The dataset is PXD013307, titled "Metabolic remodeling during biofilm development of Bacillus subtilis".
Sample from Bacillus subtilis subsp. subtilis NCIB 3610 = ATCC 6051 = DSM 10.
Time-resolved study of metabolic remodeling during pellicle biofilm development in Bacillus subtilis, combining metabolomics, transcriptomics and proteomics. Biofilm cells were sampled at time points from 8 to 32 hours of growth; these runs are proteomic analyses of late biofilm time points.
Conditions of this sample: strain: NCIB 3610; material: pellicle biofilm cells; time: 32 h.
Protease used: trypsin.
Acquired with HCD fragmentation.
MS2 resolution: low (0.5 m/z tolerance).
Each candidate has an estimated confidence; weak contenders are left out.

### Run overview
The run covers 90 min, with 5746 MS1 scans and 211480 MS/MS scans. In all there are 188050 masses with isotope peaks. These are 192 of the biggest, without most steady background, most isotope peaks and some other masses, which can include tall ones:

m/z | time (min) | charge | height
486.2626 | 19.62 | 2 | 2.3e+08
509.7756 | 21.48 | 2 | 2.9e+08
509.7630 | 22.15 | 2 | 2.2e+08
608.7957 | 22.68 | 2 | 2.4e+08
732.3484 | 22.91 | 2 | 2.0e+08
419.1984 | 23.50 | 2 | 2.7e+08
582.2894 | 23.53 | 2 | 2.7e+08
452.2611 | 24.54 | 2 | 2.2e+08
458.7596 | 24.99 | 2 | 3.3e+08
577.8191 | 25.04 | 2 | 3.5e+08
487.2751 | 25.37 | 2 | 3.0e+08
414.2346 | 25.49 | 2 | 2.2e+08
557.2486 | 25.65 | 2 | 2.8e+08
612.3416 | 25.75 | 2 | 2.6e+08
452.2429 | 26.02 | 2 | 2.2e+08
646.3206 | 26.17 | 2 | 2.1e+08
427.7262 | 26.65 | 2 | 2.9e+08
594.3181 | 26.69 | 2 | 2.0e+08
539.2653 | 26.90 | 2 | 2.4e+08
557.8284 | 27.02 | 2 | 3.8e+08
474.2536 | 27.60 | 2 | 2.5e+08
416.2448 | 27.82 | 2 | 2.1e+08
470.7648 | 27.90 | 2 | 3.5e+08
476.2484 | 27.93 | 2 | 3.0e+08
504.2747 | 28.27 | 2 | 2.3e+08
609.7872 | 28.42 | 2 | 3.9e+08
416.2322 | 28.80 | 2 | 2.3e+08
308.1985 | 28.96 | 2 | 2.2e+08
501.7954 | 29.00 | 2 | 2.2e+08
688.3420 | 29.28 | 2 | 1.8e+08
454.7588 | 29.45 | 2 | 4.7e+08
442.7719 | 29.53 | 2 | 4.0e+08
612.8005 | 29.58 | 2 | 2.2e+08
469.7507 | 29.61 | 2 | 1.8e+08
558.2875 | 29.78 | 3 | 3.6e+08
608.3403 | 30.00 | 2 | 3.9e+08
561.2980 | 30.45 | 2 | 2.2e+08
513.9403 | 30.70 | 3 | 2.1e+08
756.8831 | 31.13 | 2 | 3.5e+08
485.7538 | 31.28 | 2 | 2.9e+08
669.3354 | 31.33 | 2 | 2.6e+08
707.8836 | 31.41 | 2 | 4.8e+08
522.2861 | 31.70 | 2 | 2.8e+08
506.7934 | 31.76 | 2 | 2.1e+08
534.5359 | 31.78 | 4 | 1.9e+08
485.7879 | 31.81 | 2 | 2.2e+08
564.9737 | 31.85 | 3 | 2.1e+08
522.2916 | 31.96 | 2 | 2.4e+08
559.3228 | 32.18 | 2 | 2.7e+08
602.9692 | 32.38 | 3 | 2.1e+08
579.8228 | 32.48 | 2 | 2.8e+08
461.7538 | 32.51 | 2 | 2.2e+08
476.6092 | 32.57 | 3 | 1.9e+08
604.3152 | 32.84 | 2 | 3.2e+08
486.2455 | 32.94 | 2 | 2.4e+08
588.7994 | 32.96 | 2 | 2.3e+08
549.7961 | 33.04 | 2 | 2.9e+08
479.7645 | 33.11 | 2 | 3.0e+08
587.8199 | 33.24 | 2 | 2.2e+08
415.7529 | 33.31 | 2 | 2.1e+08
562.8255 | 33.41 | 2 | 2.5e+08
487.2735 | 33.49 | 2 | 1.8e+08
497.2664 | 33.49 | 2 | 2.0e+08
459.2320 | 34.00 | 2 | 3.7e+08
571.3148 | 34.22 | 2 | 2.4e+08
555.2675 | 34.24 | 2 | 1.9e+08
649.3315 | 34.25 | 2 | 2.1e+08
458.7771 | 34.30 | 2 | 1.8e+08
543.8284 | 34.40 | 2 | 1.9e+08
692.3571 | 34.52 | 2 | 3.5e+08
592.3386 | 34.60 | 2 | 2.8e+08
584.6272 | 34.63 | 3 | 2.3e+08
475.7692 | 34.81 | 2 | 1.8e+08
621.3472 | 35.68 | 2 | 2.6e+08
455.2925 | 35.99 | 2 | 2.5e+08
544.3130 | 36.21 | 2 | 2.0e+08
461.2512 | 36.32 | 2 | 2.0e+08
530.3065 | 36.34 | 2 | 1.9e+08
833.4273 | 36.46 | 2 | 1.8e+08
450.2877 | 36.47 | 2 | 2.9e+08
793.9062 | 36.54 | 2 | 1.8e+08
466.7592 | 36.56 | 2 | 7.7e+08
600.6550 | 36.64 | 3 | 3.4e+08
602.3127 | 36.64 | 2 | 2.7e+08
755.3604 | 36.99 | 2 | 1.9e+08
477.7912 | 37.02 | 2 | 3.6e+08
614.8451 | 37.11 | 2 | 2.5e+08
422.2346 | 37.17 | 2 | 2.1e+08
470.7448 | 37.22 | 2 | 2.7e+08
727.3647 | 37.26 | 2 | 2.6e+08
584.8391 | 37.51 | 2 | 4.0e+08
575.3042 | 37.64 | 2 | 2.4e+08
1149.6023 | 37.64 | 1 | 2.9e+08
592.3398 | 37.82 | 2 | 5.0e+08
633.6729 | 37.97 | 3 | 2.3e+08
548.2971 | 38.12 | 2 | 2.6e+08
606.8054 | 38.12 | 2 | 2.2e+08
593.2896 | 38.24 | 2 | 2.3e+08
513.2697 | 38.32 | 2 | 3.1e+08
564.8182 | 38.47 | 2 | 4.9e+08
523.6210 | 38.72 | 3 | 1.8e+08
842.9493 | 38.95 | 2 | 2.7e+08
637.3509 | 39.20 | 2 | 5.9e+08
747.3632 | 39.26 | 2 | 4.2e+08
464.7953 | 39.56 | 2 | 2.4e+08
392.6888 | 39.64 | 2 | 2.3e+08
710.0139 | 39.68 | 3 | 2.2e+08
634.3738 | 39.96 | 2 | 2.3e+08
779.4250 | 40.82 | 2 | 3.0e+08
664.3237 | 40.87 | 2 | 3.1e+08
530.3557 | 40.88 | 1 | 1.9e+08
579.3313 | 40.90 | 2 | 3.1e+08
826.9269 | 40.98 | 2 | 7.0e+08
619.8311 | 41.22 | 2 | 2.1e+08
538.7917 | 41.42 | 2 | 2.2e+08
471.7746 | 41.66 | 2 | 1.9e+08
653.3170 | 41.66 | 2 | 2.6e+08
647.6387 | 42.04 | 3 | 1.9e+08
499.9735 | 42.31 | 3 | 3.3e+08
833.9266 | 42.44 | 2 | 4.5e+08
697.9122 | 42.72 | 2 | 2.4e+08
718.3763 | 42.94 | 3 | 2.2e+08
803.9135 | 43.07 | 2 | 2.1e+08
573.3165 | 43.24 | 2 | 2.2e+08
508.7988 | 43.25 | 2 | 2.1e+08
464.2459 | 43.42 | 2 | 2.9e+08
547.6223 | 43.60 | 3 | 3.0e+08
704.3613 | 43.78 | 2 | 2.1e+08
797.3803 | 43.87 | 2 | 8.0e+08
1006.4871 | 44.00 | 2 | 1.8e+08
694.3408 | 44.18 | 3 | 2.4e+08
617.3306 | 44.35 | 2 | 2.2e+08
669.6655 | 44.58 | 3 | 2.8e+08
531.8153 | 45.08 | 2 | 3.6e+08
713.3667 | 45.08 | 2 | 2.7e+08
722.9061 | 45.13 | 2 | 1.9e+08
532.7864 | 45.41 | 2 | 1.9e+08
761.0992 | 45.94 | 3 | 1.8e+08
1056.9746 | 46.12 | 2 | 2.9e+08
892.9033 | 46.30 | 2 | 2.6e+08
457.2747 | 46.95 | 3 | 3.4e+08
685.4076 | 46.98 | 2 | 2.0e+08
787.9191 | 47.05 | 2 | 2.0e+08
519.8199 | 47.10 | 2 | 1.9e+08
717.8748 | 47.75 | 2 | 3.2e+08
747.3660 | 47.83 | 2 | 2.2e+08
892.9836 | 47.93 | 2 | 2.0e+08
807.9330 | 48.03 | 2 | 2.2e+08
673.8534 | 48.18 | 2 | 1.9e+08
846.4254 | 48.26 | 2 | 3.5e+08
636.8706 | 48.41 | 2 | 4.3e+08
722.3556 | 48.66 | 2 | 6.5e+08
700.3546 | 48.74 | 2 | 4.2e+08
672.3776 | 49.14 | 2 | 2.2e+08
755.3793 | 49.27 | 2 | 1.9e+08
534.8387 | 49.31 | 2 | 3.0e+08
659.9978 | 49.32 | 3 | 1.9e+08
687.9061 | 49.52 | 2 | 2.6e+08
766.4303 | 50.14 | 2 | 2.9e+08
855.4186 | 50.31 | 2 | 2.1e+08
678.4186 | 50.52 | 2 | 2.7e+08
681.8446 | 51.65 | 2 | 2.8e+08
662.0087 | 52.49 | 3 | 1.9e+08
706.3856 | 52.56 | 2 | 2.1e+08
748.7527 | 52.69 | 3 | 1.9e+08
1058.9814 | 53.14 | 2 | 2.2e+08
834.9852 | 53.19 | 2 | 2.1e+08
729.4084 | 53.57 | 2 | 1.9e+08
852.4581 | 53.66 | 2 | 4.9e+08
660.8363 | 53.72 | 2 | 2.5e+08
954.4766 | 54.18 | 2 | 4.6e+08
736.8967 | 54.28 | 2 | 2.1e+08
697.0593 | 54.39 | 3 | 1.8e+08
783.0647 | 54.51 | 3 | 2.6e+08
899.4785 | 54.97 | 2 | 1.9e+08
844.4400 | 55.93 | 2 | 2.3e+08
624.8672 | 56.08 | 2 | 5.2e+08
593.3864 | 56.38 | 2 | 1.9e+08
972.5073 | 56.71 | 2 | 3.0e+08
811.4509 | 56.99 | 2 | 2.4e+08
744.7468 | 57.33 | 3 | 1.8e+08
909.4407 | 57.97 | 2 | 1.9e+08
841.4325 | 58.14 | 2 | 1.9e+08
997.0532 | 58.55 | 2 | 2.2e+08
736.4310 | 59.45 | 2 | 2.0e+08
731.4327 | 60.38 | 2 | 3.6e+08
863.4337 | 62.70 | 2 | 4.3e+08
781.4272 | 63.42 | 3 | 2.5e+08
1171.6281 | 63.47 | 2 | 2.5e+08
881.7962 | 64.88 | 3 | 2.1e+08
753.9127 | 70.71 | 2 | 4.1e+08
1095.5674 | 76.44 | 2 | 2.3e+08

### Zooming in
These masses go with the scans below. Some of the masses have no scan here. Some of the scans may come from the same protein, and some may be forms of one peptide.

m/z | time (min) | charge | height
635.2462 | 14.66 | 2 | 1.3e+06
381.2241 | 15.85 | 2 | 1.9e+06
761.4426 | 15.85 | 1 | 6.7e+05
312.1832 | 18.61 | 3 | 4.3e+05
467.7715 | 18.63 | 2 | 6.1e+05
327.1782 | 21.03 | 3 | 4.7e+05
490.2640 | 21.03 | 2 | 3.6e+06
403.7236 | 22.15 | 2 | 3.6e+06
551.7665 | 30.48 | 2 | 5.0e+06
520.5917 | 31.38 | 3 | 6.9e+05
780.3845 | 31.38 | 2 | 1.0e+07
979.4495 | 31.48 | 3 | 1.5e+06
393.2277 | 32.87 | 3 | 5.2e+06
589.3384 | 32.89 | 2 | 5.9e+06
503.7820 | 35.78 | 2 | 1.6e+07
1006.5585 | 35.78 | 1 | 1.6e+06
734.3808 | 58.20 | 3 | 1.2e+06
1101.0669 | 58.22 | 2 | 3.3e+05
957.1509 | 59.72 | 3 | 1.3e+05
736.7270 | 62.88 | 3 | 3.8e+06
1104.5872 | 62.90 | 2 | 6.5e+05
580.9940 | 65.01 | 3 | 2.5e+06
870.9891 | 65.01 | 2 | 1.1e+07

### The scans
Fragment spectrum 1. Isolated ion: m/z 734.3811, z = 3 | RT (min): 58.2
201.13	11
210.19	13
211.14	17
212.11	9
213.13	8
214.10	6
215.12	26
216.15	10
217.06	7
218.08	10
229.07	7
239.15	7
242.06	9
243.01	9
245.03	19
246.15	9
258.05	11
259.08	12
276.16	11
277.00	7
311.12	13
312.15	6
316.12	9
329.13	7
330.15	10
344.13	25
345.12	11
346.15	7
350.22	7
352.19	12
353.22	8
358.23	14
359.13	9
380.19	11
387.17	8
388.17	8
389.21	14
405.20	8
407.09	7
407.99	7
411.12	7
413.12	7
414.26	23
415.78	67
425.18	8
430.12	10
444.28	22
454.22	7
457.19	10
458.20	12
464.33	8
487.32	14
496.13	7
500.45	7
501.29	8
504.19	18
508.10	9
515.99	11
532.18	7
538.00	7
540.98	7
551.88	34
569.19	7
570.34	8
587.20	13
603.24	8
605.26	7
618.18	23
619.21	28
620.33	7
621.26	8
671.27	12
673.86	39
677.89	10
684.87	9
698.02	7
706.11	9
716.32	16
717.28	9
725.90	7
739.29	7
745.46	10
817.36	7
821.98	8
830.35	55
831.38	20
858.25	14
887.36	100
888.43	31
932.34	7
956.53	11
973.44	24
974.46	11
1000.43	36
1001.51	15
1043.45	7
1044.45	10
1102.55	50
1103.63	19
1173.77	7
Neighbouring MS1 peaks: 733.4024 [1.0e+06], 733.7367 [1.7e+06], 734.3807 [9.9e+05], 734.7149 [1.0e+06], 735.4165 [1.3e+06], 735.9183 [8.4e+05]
Explained peaks:
- y2 +TR, 276.16
- y3 +I, 389.21
- y4 +D, 504.19
- y5 +D, 619.21
- y7 +PN, 830.35
- y7(2+), 415.78
- y8 +G, 887.36
- y8(2+), 444.28
- y9 +L, 1000.43
- b7, 745.46
- b9 +LD, 973.44
- b9(2+), 487.32
- b10 +E, 1102.55
- b10(2+), 551.88
- y2-18, 258.05
- y2-17, 259.08
- y5 13C, 620.33
- y7 13C, 831.38
- y8 13C, 888.43
- b9 13C, 974.46
- b10 13C, 1103.63
Top hit: AGALREFLDEVLGPNDDITR
Assignment confidence: confident

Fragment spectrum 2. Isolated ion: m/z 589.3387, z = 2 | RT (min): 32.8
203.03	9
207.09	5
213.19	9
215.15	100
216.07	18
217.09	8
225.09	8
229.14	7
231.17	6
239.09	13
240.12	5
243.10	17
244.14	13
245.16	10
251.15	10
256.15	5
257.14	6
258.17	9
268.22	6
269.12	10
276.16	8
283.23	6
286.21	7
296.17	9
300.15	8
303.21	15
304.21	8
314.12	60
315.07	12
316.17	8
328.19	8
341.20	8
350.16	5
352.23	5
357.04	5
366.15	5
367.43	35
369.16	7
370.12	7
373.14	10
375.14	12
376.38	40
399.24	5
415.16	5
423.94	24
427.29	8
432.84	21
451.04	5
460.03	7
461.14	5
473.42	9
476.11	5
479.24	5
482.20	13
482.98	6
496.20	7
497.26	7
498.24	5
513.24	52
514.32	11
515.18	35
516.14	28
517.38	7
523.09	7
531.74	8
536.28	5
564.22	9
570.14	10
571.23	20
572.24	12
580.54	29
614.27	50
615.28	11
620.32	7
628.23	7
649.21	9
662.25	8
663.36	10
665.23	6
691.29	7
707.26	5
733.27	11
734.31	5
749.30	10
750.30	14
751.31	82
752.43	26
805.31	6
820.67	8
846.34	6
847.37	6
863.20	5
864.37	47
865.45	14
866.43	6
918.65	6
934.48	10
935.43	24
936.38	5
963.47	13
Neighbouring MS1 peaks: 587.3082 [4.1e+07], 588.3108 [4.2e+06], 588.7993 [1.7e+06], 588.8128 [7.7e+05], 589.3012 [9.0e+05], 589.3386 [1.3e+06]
Explained peaks:
- y2 +QR, 303.21
- y4 +PL, 513.24
- y5 +T, 614.27
- y6 +H, 751.31
- y6(2+), 376.38
- y7 +I, 864.37
- y7(2+), 432.84
- y8 +V, 963.47
- y8(2+), 482.20
- b2 +DV, 215.15
- b3 +V, 314.12
- b4 +I, 427.29
- b5 +H, 564.22
- b6 +T, 665.23
- y4-17, 496.20
- y7-18, 846.34
- b3-18, 296.17
- a5, 536.28
- prec-18(2+), 580.54
- y4 13C, 514.32
- y5 13C, 615.28
- y6 13C, 752.43
- y7 13C, 865.45
Top hit: DVVIHTPLQR
Assignment confidence: confident

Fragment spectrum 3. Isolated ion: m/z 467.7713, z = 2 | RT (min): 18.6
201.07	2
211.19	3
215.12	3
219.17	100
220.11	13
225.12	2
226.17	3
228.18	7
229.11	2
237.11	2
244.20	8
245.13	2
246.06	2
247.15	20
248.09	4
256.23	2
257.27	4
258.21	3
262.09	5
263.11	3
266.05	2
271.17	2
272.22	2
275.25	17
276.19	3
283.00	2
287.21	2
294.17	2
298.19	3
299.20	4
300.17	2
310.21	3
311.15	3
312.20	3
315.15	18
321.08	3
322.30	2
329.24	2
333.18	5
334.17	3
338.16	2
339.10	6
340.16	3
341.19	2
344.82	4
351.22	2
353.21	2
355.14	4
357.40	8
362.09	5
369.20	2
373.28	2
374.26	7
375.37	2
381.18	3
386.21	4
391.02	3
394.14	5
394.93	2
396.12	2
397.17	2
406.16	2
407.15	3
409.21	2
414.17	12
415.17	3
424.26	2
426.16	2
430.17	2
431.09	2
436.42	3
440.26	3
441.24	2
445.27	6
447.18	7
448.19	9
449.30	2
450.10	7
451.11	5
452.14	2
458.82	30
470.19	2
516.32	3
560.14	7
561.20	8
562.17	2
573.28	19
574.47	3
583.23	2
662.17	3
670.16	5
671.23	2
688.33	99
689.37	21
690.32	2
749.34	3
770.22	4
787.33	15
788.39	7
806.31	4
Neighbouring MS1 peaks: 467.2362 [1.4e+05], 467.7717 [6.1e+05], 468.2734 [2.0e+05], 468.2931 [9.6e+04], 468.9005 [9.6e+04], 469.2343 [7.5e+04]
Explained peaks:
- y2 +KK, 275.25
- y3 +V, 374.26
- y4 +A, 445.27
- y5 +A, 516.32
- y6 +G, 573.28
- y7 +D, 688.33
- y8 +V, 787.33
- b2 +FV, 247.15
- b3 +D, 362.09
- b6 +GAA, 561.20
- a2, 219.17
- prec-18(2+), 458.82
- y3 13C, 375.37
- b6 13C, 562.17
- y6 13C, 574.47
- y7 13C, 689.37
Top hit: FVDGAAVKK
Assignment confidence: confident

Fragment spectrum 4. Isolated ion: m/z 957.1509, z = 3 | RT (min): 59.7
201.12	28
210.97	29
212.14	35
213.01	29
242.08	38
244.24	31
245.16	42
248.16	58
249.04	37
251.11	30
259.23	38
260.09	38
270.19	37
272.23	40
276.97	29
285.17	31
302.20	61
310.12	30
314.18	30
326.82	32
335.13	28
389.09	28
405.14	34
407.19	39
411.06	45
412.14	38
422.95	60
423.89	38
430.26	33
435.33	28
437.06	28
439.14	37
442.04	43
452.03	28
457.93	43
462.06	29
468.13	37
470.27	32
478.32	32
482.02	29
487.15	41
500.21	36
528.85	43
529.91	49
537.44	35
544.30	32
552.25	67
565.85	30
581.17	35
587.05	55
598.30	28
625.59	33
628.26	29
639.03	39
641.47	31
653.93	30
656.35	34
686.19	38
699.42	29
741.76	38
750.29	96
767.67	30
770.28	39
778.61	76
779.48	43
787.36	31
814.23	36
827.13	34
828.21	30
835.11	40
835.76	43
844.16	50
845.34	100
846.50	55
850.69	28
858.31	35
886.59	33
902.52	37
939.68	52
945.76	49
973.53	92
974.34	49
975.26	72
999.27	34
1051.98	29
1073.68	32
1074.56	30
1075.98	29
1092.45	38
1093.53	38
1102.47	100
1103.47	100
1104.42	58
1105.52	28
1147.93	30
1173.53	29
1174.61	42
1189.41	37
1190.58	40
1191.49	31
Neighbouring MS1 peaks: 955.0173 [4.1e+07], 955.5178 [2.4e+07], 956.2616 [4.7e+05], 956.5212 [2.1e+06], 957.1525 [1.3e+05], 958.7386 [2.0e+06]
Compared with scan 1, this peptide measures about 668.31 Da heavier. The peaks in common include that scan's b9 and b10. Shifted by that mass, divided by the ion's charge: scan 1's y8(2+) to 778.61 (y13(2+) here).
Explained peaks:
- y2 +TK, 248.16
- y3 +Y, 411.06
- y13(2+), 778.61
- y14(2+) +L, 835.11
- b6, 598.30
- b8 +FL, 858.31
- b9 +D, 973.53
- b10 +E, 1102.47
- a11, 1173.53
- b9 13C, 974.34
Top hit: AGALREFLDEVLGPNDDITRFEYTK
Assignment confidence: confident

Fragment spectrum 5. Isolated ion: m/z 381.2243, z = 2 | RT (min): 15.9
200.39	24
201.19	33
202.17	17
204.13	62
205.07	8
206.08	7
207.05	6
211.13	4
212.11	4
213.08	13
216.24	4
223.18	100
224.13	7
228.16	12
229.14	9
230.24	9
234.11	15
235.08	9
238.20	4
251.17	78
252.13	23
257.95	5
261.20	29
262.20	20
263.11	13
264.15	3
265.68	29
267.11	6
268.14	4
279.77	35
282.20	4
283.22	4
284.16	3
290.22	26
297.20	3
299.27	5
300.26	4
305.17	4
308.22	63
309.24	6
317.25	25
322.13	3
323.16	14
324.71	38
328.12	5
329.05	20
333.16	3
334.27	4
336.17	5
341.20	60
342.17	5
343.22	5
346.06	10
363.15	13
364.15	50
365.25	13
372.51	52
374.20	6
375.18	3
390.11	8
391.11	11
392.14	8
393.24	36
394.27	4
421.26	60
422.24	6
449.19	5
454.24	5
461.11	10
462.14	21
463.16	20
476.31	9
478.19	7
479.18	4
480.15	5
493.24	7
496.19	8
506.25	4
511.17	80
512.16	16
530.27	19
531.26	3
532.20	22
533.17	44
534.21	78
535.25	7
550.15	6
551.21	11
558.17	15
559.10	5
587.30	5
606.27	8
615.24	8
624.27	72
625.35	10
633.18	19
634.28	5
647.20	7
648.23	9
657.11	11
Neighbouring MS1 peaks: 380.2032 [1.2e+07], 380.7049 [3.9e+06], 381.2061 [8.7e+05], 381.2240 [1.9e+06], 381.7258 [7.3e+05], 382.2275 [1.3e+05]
Explained peaks:
- y2 +GK, 204.13
- y3 +H, 341.20
- y4 +I, 454.24
- y5 +G, 511.17
- y6 +L, 624.27
- b2 +HL, 251.17
- b3 +G, 308.22
- b4 +I, 421.26
- b5(2+) +H, 279.77
- b6 +G, 615.24
- y3-18, 323.16
- b3-18, 290.22
- a2, 223.18
- prec-18(2+), 372.51
- b4 13C, 422.24
- y5 13C, 512.16
- y6 13C, 625.35
Top hit: HLGIHGK
Assignment confidence: confident

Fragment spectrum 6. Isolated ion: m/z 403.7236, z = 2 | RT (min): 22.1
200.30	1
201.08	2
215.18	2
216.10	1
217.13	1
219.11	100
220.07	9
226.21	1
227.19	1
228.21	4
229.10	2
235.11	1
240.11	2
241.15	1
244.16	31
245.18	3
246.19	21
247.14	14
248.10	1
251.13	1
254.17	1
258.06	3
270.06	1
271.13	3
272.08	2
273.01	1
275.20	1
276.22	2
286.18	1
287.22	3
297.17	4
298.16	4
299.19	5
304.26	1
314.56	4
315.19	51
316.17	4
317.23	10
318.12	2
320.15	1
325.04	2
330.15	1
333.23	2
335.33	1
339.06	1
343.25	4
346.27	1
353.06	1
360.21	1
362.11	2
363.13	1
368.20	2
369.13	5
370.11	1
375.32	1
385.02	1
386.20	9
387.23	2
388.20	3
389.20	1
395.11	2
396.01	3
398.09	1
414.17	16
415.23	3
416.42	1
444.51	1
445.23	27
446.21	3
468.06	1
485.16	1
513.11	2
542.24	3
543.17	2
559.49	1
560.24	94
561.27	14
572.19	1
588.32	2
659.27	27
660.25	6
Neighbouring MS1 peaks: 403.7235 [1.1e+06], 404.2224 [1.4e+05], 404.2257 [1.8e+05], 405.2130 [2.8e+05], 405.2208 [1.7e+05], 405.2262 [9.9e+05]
Compared with scan 3, this peptide measures about 128.10 Da lighter. Shared peaks include that scan's b2 and b6. Moved by the same mass: scan 3's y3 to 246.19 (y2 here), y4 to 317.23 (y3 here), y5 to 388.20 (y4 here), y6 to 445.23 (y5 here), y7 to 560.24 (y6 here).
Explained peaks:
- y2 +VK, 246.19
- y3 +A, 317.23
- y4 +A, 388.20
- y5 +G, 445.23
- y6 +D, 560.24
- y7 +V, 659.27
- b2 +FV, 247.14
- b6, 561.27
- y2-18, 228.21
- y3-18, 299.19
- y6-18, 542.24
- a2, 219.11
- y4 13C, 389.20
- y5 13C, 446.21
Top hit: FVDGAAVK
Assignment confidence: confident

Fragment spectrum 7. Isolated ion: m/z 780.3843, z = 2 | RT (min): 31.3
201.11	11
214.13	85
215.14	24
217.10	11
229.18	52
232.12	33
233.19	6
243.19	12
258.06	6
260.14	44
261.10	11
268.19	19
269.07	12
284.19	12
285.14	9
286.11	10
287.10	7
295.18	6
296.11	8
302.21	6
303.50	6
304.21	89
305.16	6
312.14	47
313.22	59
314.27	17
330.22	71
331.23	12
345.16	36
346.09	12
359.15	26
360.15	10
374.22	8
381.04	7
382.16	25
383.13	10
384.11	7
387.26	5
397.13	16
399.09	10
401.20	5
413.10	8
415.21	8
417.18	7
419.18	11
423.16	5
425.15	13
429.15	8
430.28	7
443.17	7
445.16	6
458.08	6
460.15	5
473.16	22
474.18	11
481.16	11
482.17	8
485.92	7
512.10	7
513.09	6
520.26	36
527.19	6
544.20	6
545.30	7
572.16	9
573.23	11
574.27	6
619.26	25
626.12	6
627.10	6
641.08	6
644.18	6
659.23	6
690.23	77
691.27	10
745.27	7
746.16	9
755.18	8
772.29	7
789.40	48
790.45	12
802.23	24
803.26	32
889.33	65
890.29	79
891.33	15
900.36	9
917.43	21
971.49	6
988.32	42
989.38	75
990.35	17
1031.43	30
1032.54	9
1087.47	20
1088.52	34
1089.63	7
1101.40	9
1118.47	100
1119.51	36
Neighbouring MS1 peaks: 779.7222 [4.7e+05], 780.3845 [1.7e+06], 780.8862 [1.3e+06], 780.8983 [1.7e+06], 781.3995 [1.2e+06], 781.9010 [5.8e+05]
Explained peaks:
- y2 +GR, 232.12
- y3 +I, 345.16
- y4 +D, 460.15
- y7 +GNN, 745.27
- y8 +G, 802.23
- y9 +S, 889.33
- y10 +V, 988.32
- y11 +V, 1087.47
- b2 +NV, 214.13
- b3 +V, 313.22
- b4 +C(+57.02), 473.16
- b5 +V, 572.16
- y4-17, 443.17
- y10-17, 971.49
- b3-18, 295.18
- b3-17, 296.11
Top hit: NVVC(+57.02)VVSGGNNDIGR
Assignment confidence: confident

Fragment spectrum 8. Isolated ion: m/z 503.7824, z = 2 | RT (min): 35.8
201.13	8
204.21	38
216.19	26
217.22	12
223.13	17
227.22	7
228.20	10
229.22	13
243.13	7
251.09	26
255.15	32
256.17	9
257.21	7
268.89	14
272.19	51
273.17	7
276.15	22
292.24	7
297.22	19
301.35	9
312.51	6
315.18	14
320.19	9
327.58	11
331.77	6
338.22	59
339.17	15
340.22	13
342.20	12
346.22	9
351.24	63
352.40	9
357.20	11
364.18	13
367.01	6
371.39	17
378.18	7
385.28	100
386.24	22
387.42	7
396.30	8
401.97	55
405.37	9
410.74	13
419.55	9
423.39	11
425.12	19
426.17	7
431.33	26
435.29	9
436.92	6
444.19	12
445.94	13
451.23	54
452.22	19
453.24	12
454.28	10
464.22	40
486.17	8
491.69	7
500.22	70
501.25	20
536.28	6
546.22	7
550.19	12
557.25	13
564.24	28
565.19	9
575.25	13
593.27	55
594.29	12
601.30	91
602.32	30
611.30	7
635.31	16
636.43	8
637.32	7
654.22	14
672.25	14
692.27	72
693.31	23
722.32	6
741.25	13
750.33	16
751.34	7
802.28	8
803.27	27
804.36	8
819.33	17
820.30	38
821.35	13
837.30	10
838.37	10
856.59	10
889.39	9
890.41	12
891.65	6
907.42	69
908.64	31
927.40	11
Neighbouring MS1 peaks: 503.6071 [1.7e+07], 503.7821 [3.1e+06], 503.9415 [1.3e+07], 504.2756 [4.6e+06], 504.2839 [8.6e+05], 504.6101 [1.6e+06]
Explained peaks:
- y2 +GK, 204.21
- y3 +F, 351.24
- y4 +L, 464.22
- y5 +E, 593.27
- y6 +V, 692.27
- y7 +Q, 820.30
- y8 +S, 907.42
- b3 +VSQ, 315.18
- b7, 803.27
- b4-18, 396.30
- b3-18 or y5(2+), 297.22
- y3 13C, 352.40
- y5 13C, 594.29
- y6 13C, 693.31
- b7 13C, 804.36
- y7 13C, 821.35
Top hit: VSQVELFGK
Assignment confidence: confident

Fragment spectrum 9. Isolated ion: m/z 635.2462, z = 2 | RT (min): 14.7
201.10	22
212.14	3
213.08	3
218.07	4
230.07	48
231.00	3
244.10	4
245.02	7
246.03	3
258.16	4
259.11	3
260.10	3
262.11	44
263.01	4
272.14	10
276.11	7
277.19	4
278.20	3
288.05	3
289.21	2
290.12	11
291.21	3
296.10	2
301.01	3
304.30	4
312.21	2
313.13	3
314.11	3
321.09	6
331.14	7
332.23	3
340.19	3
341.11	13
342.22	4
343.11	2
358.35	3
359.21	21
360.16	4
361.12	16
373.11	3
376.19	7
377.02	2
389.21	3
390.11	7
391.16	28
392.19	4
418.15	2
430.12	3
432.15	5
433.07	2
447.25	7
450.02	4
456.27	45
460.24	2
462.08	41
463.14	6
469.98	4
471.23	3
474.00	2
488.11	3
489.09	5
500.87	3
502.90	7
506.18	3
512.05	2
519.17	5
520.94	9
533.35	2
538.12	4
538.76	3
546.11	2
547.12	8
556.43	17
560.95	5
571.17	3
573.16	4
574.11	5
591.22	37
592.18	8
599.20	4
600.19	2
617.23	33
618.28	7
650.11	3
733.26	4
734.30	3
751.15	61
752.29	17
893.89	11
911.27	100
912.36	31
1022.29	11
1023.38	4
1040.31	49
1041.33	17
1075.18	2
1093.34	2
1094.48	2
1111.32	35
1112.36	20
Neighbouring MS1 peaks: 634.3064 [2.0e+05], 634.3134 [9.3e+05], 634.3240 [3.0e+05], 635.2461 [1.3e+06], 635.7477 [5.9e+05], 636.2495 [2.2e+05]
Explained peaks:
- y2 +SR, 262.11
- y3 +E, 391.16
- y4 +A, 462.08
- y5 +E, 591.22
- y6 +C(+57.02), 751.15
- y7 +C(+57.02), 911.27
- y7(2+), 456.27
- y8 +E, 1040.31
- y8(2+), 520.94
- y9 +A, 1111.32
- y9(2+), 556.43
- b3 +SAA, 230.07
- b4 +E, 359.21
- b5 +C(+57.02), 519.17
- y2-18, 244.10
- y3-18, 373.11
- y5-18, 573.16
- y6-18, 733.26
- y8-18, 1022.29
- y9-18, 1093.34
- b3-18, 212.14
- b4-18, 341.11
- a4, 331.14
- b4 13C, 360.16
- y3 13C, 392.19
- y4 13C, 463.14
- y5 13C, 592.18
- y6 13C, 752.29
- y7 13C, 912.36
- y8 13C, 1041.33
- y9 13C, 1112.36
Top hit: SAAEC(+57.02)C(+57.02)EAESR
Assignment confidence: confident

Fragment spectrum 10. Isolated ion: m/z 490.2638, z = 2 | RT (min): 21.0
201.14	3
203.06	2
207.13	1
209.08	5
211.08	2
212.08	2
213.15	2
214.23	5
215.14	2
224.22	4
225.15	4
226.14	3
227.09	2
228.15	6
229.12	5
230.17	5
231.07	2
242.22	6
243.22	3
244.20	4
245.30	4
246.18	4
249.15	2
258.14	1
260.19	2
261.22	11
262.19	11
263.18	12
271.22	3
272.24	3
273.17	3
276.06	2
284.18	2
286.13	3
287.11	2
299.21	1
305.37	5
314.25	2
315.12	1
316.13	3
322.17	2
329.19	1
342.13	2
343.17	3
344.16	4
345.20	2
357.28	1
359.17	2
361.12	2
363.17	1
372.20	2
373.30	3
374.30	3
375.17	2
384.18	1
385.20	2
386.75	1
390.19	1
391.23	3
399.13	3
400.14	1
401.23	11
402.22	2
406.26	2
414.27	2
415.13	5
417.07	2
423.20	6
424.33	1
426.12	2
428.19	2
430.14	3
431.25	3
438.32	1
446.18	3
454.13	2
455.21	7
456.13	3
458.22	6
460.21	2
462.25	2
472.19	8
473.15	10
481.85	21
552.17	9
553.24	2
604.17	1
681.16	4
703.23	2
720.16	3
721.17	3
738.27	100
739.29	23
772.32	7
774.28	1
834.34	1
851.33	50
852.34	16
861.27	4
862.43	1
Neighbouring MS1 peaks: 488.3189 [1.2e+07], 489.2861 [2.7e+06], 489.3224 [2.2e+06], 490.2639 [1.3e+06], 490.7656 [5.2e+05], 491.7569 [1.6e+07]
Explained peaks:
- y2 +FR, 322.17
- y3 +T, 423.20
- y4 +E, 552.17
- y5 +E, 681.16
- y6 +G, 738.27
- y7 +I, 851.33
- b2 +KI, 242.22
- b4 +GE, 428.19
- b2-17, 225.15
- a2, 214.23
- a3, 271.22
- y3 13C, 424.33
- y4 13C, 553.24
- y6 13C, 739.29
- y7 13C, 852.34
Top hit: KIGEETFR
Assignment confidence: confident

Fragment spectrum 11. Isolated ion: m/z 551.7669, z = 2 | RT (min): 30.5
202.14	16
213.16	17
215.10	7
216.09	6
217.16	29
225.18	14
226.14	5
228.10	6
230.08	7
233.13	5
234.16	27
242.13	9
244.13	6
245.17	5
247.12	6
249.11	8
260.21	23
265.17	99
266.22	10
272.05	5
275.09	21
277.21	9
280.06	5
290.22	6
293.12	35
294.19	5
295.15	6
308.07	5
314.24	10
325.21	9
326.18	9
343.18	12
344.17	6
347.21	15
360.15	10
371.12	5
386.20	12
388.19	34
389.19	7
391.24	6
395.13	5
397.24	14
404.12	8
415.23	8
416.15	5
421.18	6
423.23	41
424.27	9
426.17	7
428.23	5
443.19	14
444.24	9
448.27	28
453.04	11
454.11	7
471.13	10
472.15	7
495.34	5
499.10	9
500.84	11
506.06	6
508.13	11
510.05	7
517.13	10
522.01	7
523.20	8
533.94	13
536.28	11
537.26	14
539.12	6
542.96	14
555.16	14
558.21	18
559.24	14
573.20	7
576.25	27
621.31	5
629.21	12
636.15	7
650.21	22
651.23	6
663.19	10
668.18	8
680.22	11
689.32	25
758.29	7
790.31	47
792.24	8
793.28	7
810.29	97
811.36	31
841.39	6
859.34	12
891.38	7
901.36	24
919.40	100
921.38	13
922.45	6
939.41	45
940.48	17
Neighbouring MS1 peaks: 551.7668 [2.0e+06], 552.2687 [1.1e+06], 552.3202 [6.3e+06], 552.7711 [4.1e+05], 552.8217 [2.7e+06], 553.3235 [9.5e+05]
Explained peaks:
- y2 +LK, 260.21
- y3 +Y, 423.23
- y4 +I, 536.28
- y5 +N, 650.21
- y6 +C(+57.02), 810.29
- y7 +E, 939.41
- b2 +YE, 293.12
- b3 +C(+57.02), 453.04
- b5 +NI, 680.22
- y2-18, 242.13
- y7-18, 921.38
- b2-18, 275.09
- b5-17, 663.19
- a2, 265.17
- a4, 539.12
- prec-18(2+), 542.96
- y3 13C, 424.27
- y5 13C, 651.23
- y6 13C, 811.36
- y7 13C, 940.48
Top hit: YEC(+57.02)NIYLK
Assignment confidence: confident

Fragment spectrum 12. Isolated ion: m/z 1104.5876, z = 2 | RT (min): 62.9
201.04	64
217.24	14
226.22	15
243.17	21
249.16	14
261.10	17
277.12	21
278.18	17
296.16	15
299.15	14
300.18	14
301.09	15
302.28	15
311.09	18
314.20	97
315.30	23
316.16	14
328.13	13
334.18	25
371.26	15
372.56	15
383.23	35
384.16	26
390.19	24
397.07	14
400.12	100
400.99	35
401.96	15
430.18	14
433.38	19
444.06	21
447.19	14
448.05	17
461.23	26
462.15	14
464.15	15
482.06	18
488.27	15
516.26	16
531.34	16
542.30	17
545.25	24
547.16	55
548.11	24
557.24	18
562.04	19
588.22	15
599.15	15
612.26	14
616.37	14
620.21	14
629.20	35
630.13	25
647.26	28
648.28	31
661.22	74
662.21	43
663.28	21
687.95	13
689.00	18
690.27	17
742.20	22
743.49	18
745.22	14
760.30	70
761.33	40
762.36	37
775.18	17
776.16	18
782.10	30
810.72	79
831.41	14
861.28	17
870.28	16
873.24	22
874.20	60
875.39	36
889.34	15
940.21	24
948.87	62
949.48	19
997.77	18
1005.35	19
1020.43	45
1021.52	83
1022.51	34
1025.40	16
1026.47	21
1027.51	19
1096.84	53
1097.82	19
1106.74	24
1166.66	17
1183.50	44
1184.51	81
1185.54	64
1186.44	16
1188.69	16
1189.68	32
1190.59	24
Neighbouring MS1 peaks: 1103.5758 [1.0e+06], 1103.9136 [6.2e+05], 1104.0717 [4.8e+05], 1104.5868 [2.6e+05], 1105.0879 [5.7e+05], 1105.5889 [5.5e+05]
Explained peaks:
- y3 +PQR, 400.12
- y4 +F, 547.16
- y5 +N, 661.22
- y7 +IV, 873.24
- y8 +F, 1020.43
- y9 +Y, 1183.50
- b2 +SL, 201.04
- b3 +I, 314.20
- b4 +F, 461.23
- b6 +EG, 647.26
- b9 +LQH, 1025.40
- b3-18, 296.16
- b6-18, 629.20
- b8-18, 870.28
- y6 or b7, 760.30
- y3 13C, 400.99
- y4 13C, 548.11
Top hit: SLIFEGLQHYFIVNFPQR
Assignment confidence: confident

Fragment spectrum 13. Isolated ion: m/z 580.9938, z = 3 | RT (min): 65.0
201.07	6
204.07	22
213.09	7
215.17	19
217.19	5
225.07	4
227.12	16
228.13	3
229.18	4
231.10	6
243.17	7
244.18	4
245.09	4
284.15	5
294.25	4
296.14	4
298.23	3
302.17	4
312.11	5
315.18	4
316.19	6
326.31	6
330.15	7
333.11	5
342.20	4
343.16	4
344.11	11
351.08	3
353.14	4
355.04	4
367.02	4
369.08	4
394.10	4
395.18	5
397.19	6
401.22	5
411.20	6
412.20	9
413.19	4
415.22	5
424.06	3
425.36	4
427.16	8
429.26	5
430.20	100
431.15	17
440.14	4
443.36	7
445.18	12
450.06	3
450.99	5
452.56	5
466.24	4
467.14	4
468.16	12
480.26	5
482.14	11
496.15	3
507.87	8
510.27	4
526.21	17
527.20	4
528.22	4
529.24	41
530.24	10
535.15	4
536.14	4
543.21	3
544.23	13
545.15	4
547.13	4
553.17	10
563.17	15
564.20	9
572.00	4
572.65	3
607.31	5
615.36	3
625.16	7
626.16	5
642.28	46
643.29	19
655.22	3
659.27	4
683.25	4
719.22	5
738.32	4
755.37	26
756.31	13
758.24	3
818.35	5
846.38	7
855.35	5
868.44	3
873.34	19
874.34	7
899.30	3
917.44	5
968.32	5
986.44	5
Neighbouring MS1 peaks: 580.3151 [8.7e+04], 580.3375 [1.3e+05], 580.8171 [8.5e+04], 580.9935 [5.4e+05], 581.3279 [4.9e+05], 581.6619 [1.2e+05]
Explained peaks:
- y2 +GK, 204.07
- y3 +E, 333.11
- y4 +P, 430.20
- y5 +V, 529.24
- y6 +L, 642.28
- y7 +L, 755.37
- y8 +I, 868.44
- b2 +TL, 215.17
- b3 +E, 344.11
- b4 +T, 445.18
- b5 +V, 544.23
- b7 +VD, 758.24
- b8 +D, 873.34
- b9 +I, 986.44
- y4-18, 412.20
- b4-18, 427.16
- b5-18, 526.21
- y4 13C, 431.15
- b5-18 13C, 527.20
- y5 13C, 530.24
- b5 13C, 545.15
- y7 13C, 756.31
- b8 13C, 874.34
Top hit: TLETVVDDILLVPEGK
Assignment confidence: confident

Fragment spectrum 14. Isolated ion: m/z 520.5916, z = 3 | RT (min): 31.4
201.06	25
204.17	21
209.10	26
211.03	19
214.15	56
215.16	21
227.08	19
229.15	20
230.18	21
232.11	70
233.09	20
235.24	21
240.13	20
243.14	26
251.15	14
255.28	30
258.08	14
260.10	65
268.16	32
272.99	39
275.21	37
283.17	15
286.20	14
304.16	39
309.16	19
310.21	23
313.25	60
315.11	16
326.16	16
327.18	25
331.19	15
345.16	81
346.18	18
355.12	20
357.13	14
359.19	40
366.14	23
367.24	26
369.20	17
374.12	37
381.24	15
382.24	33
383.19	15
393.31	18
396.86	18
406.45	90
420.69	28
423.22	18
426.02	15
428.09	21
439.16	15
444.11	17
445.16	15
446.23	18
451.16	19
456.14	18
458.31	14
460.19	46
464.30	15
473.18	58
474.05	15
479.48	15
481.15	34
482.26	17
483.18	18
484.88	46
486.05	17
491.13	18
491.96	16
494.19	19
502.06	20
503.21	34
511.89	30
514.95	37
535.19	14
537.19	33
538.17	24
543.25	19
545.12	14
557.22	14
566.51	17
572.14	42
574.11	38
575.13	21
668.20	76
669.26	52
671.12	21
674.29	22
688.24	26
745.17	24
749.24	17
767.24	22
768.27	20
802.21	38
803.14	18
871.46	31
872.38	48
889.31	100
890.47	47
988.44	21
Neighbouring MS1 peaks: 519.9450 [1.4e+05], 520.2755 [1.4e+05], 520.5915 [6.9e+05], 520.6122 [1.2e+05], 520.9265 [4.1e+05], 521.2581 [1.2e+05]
Same neutral mass as scan 7, at another charge and at about the same time. Shared peaks include that scan's b4, b5, y2, y3, y4, y8, y9 and y10.
Explained peaks:
- y2 +GR, 232.11
- y3 +I, 345.16
- y4 +D, 460.19
- y5 +N, 574.11
- y6 +N, 688.24
- y8 +GG, 802.21
- y9 +S, 889.31
- y10 +V, 988.44
- b3 +NVV, 313.25
- b4 +C(+57.02), 473.18
- b5 +V, 572.14
- b9, 872.38
- y3-18, 327.18
- y5-17, 557.22
- b4-17, 456.14
- b10-18(2+), 484.88
- b2 or y2-18, 214.15
- b4 13C, 474.05
- y8 13C, 803.14
- y9 13C, 890.47
Top hit: NVVC(+57.02)VVSGGNNDIGR
Assignment confidence: confident

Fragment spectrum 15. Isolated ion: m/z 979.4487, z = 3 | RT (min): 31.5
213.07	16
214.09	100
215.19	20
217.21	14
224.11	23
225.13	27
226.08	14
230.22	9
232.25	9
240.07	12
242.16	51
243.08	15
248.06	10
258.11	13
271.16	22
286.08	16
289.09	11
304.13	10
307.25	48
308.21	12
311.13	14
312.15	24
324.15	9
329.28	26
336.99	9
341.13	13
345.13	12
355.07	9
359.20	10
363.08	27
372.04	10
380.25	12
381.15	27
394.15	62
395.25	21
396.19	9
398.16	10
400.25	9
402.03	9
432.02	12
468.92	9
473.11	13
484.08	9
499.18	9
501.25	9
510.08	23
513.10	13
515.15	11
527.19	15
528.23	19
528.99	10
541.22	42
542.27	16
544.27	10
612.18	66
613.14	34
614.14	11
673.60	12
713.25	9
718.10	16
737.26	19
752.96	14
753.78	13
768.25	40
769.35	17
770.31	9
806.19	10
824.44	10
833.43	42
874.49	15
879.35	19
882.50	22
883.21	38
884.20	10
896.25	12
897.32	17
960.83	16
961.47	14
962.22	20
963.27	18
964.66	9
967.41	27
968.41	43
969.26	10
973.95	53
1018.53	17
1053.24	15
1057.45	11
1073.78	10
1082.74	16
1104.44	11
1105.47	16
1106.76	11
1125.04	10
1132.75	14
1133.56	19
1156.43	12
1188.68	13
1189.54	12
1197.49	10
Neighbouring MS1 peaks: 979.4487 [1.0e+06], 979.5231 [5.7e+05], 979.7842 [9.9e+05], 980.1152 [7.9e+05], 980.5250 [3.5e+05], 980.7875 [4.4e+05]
Explained peaks:
- y2 +C(+57.02)K, 307.25
- y3 +S, 394.15
- y4 +F, 541.22
- y5 +A, 612.18
- y7 +GV, 768.25
- y8 +Q, 896.25
- y9 +A, 967.41
- y10 +H, 1104.44
- y17(2+), 882.50
- y22(2+), 1132.75
- b2 +QL, 242.16
- b3 +S, 329.28
- b2-18, 224.11
- b3-18, 311.13
- b3-17, 312.15
- b4-18, 398.16
- b5-18, 527.19
- b5-17, 528.23
- b10-17, 1057.45
- a2, 214.09
- y3 13C, 395.25
- y4 13C, 542.27
- y5 13C, 613.14
- y7 13C, 769.35
Top hit: QLSSEQTENGVVC(+57.02)ASAGNHAQGVAFSC(+57.02)K
Assignment confidence: confident

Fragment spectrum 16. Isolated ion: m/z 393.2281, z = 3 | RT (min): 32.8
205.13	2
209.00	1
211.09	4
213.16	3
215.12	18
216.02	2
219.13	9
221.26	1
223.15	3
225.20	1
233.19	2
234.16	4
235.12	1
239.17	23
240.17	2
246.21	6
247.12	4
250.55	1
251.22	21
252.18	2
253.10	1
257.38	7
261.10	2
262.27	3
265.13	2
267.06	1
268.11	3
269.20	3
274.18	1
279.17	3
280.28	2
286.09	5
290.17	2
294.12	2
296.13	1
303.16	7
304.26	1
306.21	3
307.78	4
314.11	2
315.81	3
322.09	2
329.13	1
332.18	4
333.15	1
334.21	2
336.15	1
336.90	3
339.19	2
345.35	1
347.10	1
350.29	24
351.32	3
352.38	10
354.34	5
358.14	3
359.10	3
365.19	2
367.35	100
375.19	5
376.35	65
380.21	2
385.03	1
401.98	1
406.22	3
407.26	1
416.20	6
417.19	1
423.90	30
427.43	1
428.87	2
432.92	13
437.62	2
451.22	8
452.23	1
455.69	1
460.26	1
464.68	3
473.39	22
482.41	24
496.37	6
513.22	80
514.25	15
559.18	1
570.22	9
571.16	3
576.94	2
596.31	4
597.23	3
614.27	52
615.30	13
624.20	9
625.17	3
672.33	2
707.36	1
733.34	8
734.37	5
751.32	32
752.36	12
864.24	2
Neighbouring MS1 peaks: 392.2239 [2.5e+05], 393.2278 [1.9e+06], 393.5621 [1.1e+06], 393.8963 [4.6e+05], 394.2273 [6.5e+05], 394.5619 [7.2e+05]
The same neutral mass as scan 2, at another charge and at about the same time. Recurring here: that scan's b2, y2, y4, y5, y6, y6(2+), y7(2+) and y8(2+).
Explained peaks:
- y2 +QR, 303.16
- y3 +L, 416.20
- y4 +P, 513.22
- y5 +T, 614.27
- y5(2+), 307.78
- y6 +H, 751.32
- y6(2+), 376.35
- y6(3+), 251.22
- y7(2+) +I, 432.92
- y8(2+) +V, 482.41
- b2 +DV, 215.12
- y6-18, 733.34
- y6-18(2+), 367.35
- y7-18(2+), 423.90
- y8-18(2+), 473.39
- y3 13C, 417.19
- y4 13C, 514.25
- y5 13C, 615.30
- y6 13C, 752.36
Top hit: DVVIHTPLQR
Assignment confidence: confident

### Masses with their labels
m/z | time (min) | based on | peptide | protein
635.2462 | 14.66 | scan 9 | SAAEC(+57.02)C(+57.02)EAESR | ilvA
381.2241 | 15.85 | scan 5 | HLGIHGK | ilvA
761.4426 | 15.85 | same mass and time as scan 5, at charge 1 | HLGIHGK | ilvA
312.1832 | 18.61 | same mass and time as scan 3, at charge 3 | FVDGAAVKK | ilvA
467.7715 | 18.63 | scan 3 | FVDGAAVKK | ilvA
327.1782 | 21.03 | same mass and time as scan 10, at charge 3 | KIGEETFR | ilvA
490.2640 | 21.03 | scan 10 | KIGEETFR | ilvA
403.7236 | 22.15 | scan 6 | FVDGAAVK | ilvA
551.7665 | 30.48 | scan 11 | YEC(+57.02)NIYLK | ilvA
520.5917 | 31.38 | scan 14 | NVVC(+57.02)VVSGGNNDIGR | ilvA
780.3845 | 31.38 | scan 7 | NVVC(+57.02)VVSGGNNDIGR | ilvA
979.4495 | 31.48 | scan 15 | QLSSEQTENGVVC(+57.02)ASAGNHAQGVAFSC(+57.02)K | ilvA
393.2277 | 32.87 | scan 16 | DVVIHTPLQR | ilvA
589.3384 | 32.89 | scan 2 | DVVIHTPLQR | ilvA
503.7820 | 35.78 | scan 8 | VSQVELFGK | ilvA
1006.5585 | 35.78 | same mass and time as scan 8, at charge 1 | VSQVELFGK | ilvA
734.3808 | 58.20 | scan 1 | AGALREFLDEVLGPNDDITR | ilvA
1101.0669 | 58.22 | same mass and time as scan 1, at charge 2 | AGALREFLDEVLGPNDDITR | ilvA
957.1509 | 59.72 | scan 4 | AGALREFLDEVLGPNDDITRFEYTK | ilvA
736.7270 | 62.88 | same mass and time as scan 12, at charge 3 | SLIFEGLQHYFIVNFPQR | ilvA
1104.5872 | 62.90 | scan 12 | SLIFEGLQHYFIVNFPQR | ilvA
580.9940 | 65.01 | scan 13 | TLETVVDDILLVPEGK | ilvA
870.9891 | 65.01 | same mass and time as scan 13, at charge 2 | TLETVVDDILLVPEGK | ilvA

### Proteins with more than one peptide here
- Scans 1, 2, 3, 4, 5, 6, 7, 8, 9, 10, 11, 12, 13, 14, 15 and 16: 14 peptides of L-threonine dehydratase biosynthetic IlvA (ilvA, P37946). These scans cover residues 25-34, 42-49, 70-104, 116-124, 142-152, 240-271, 309-323 and 331-373 of its 422 residues.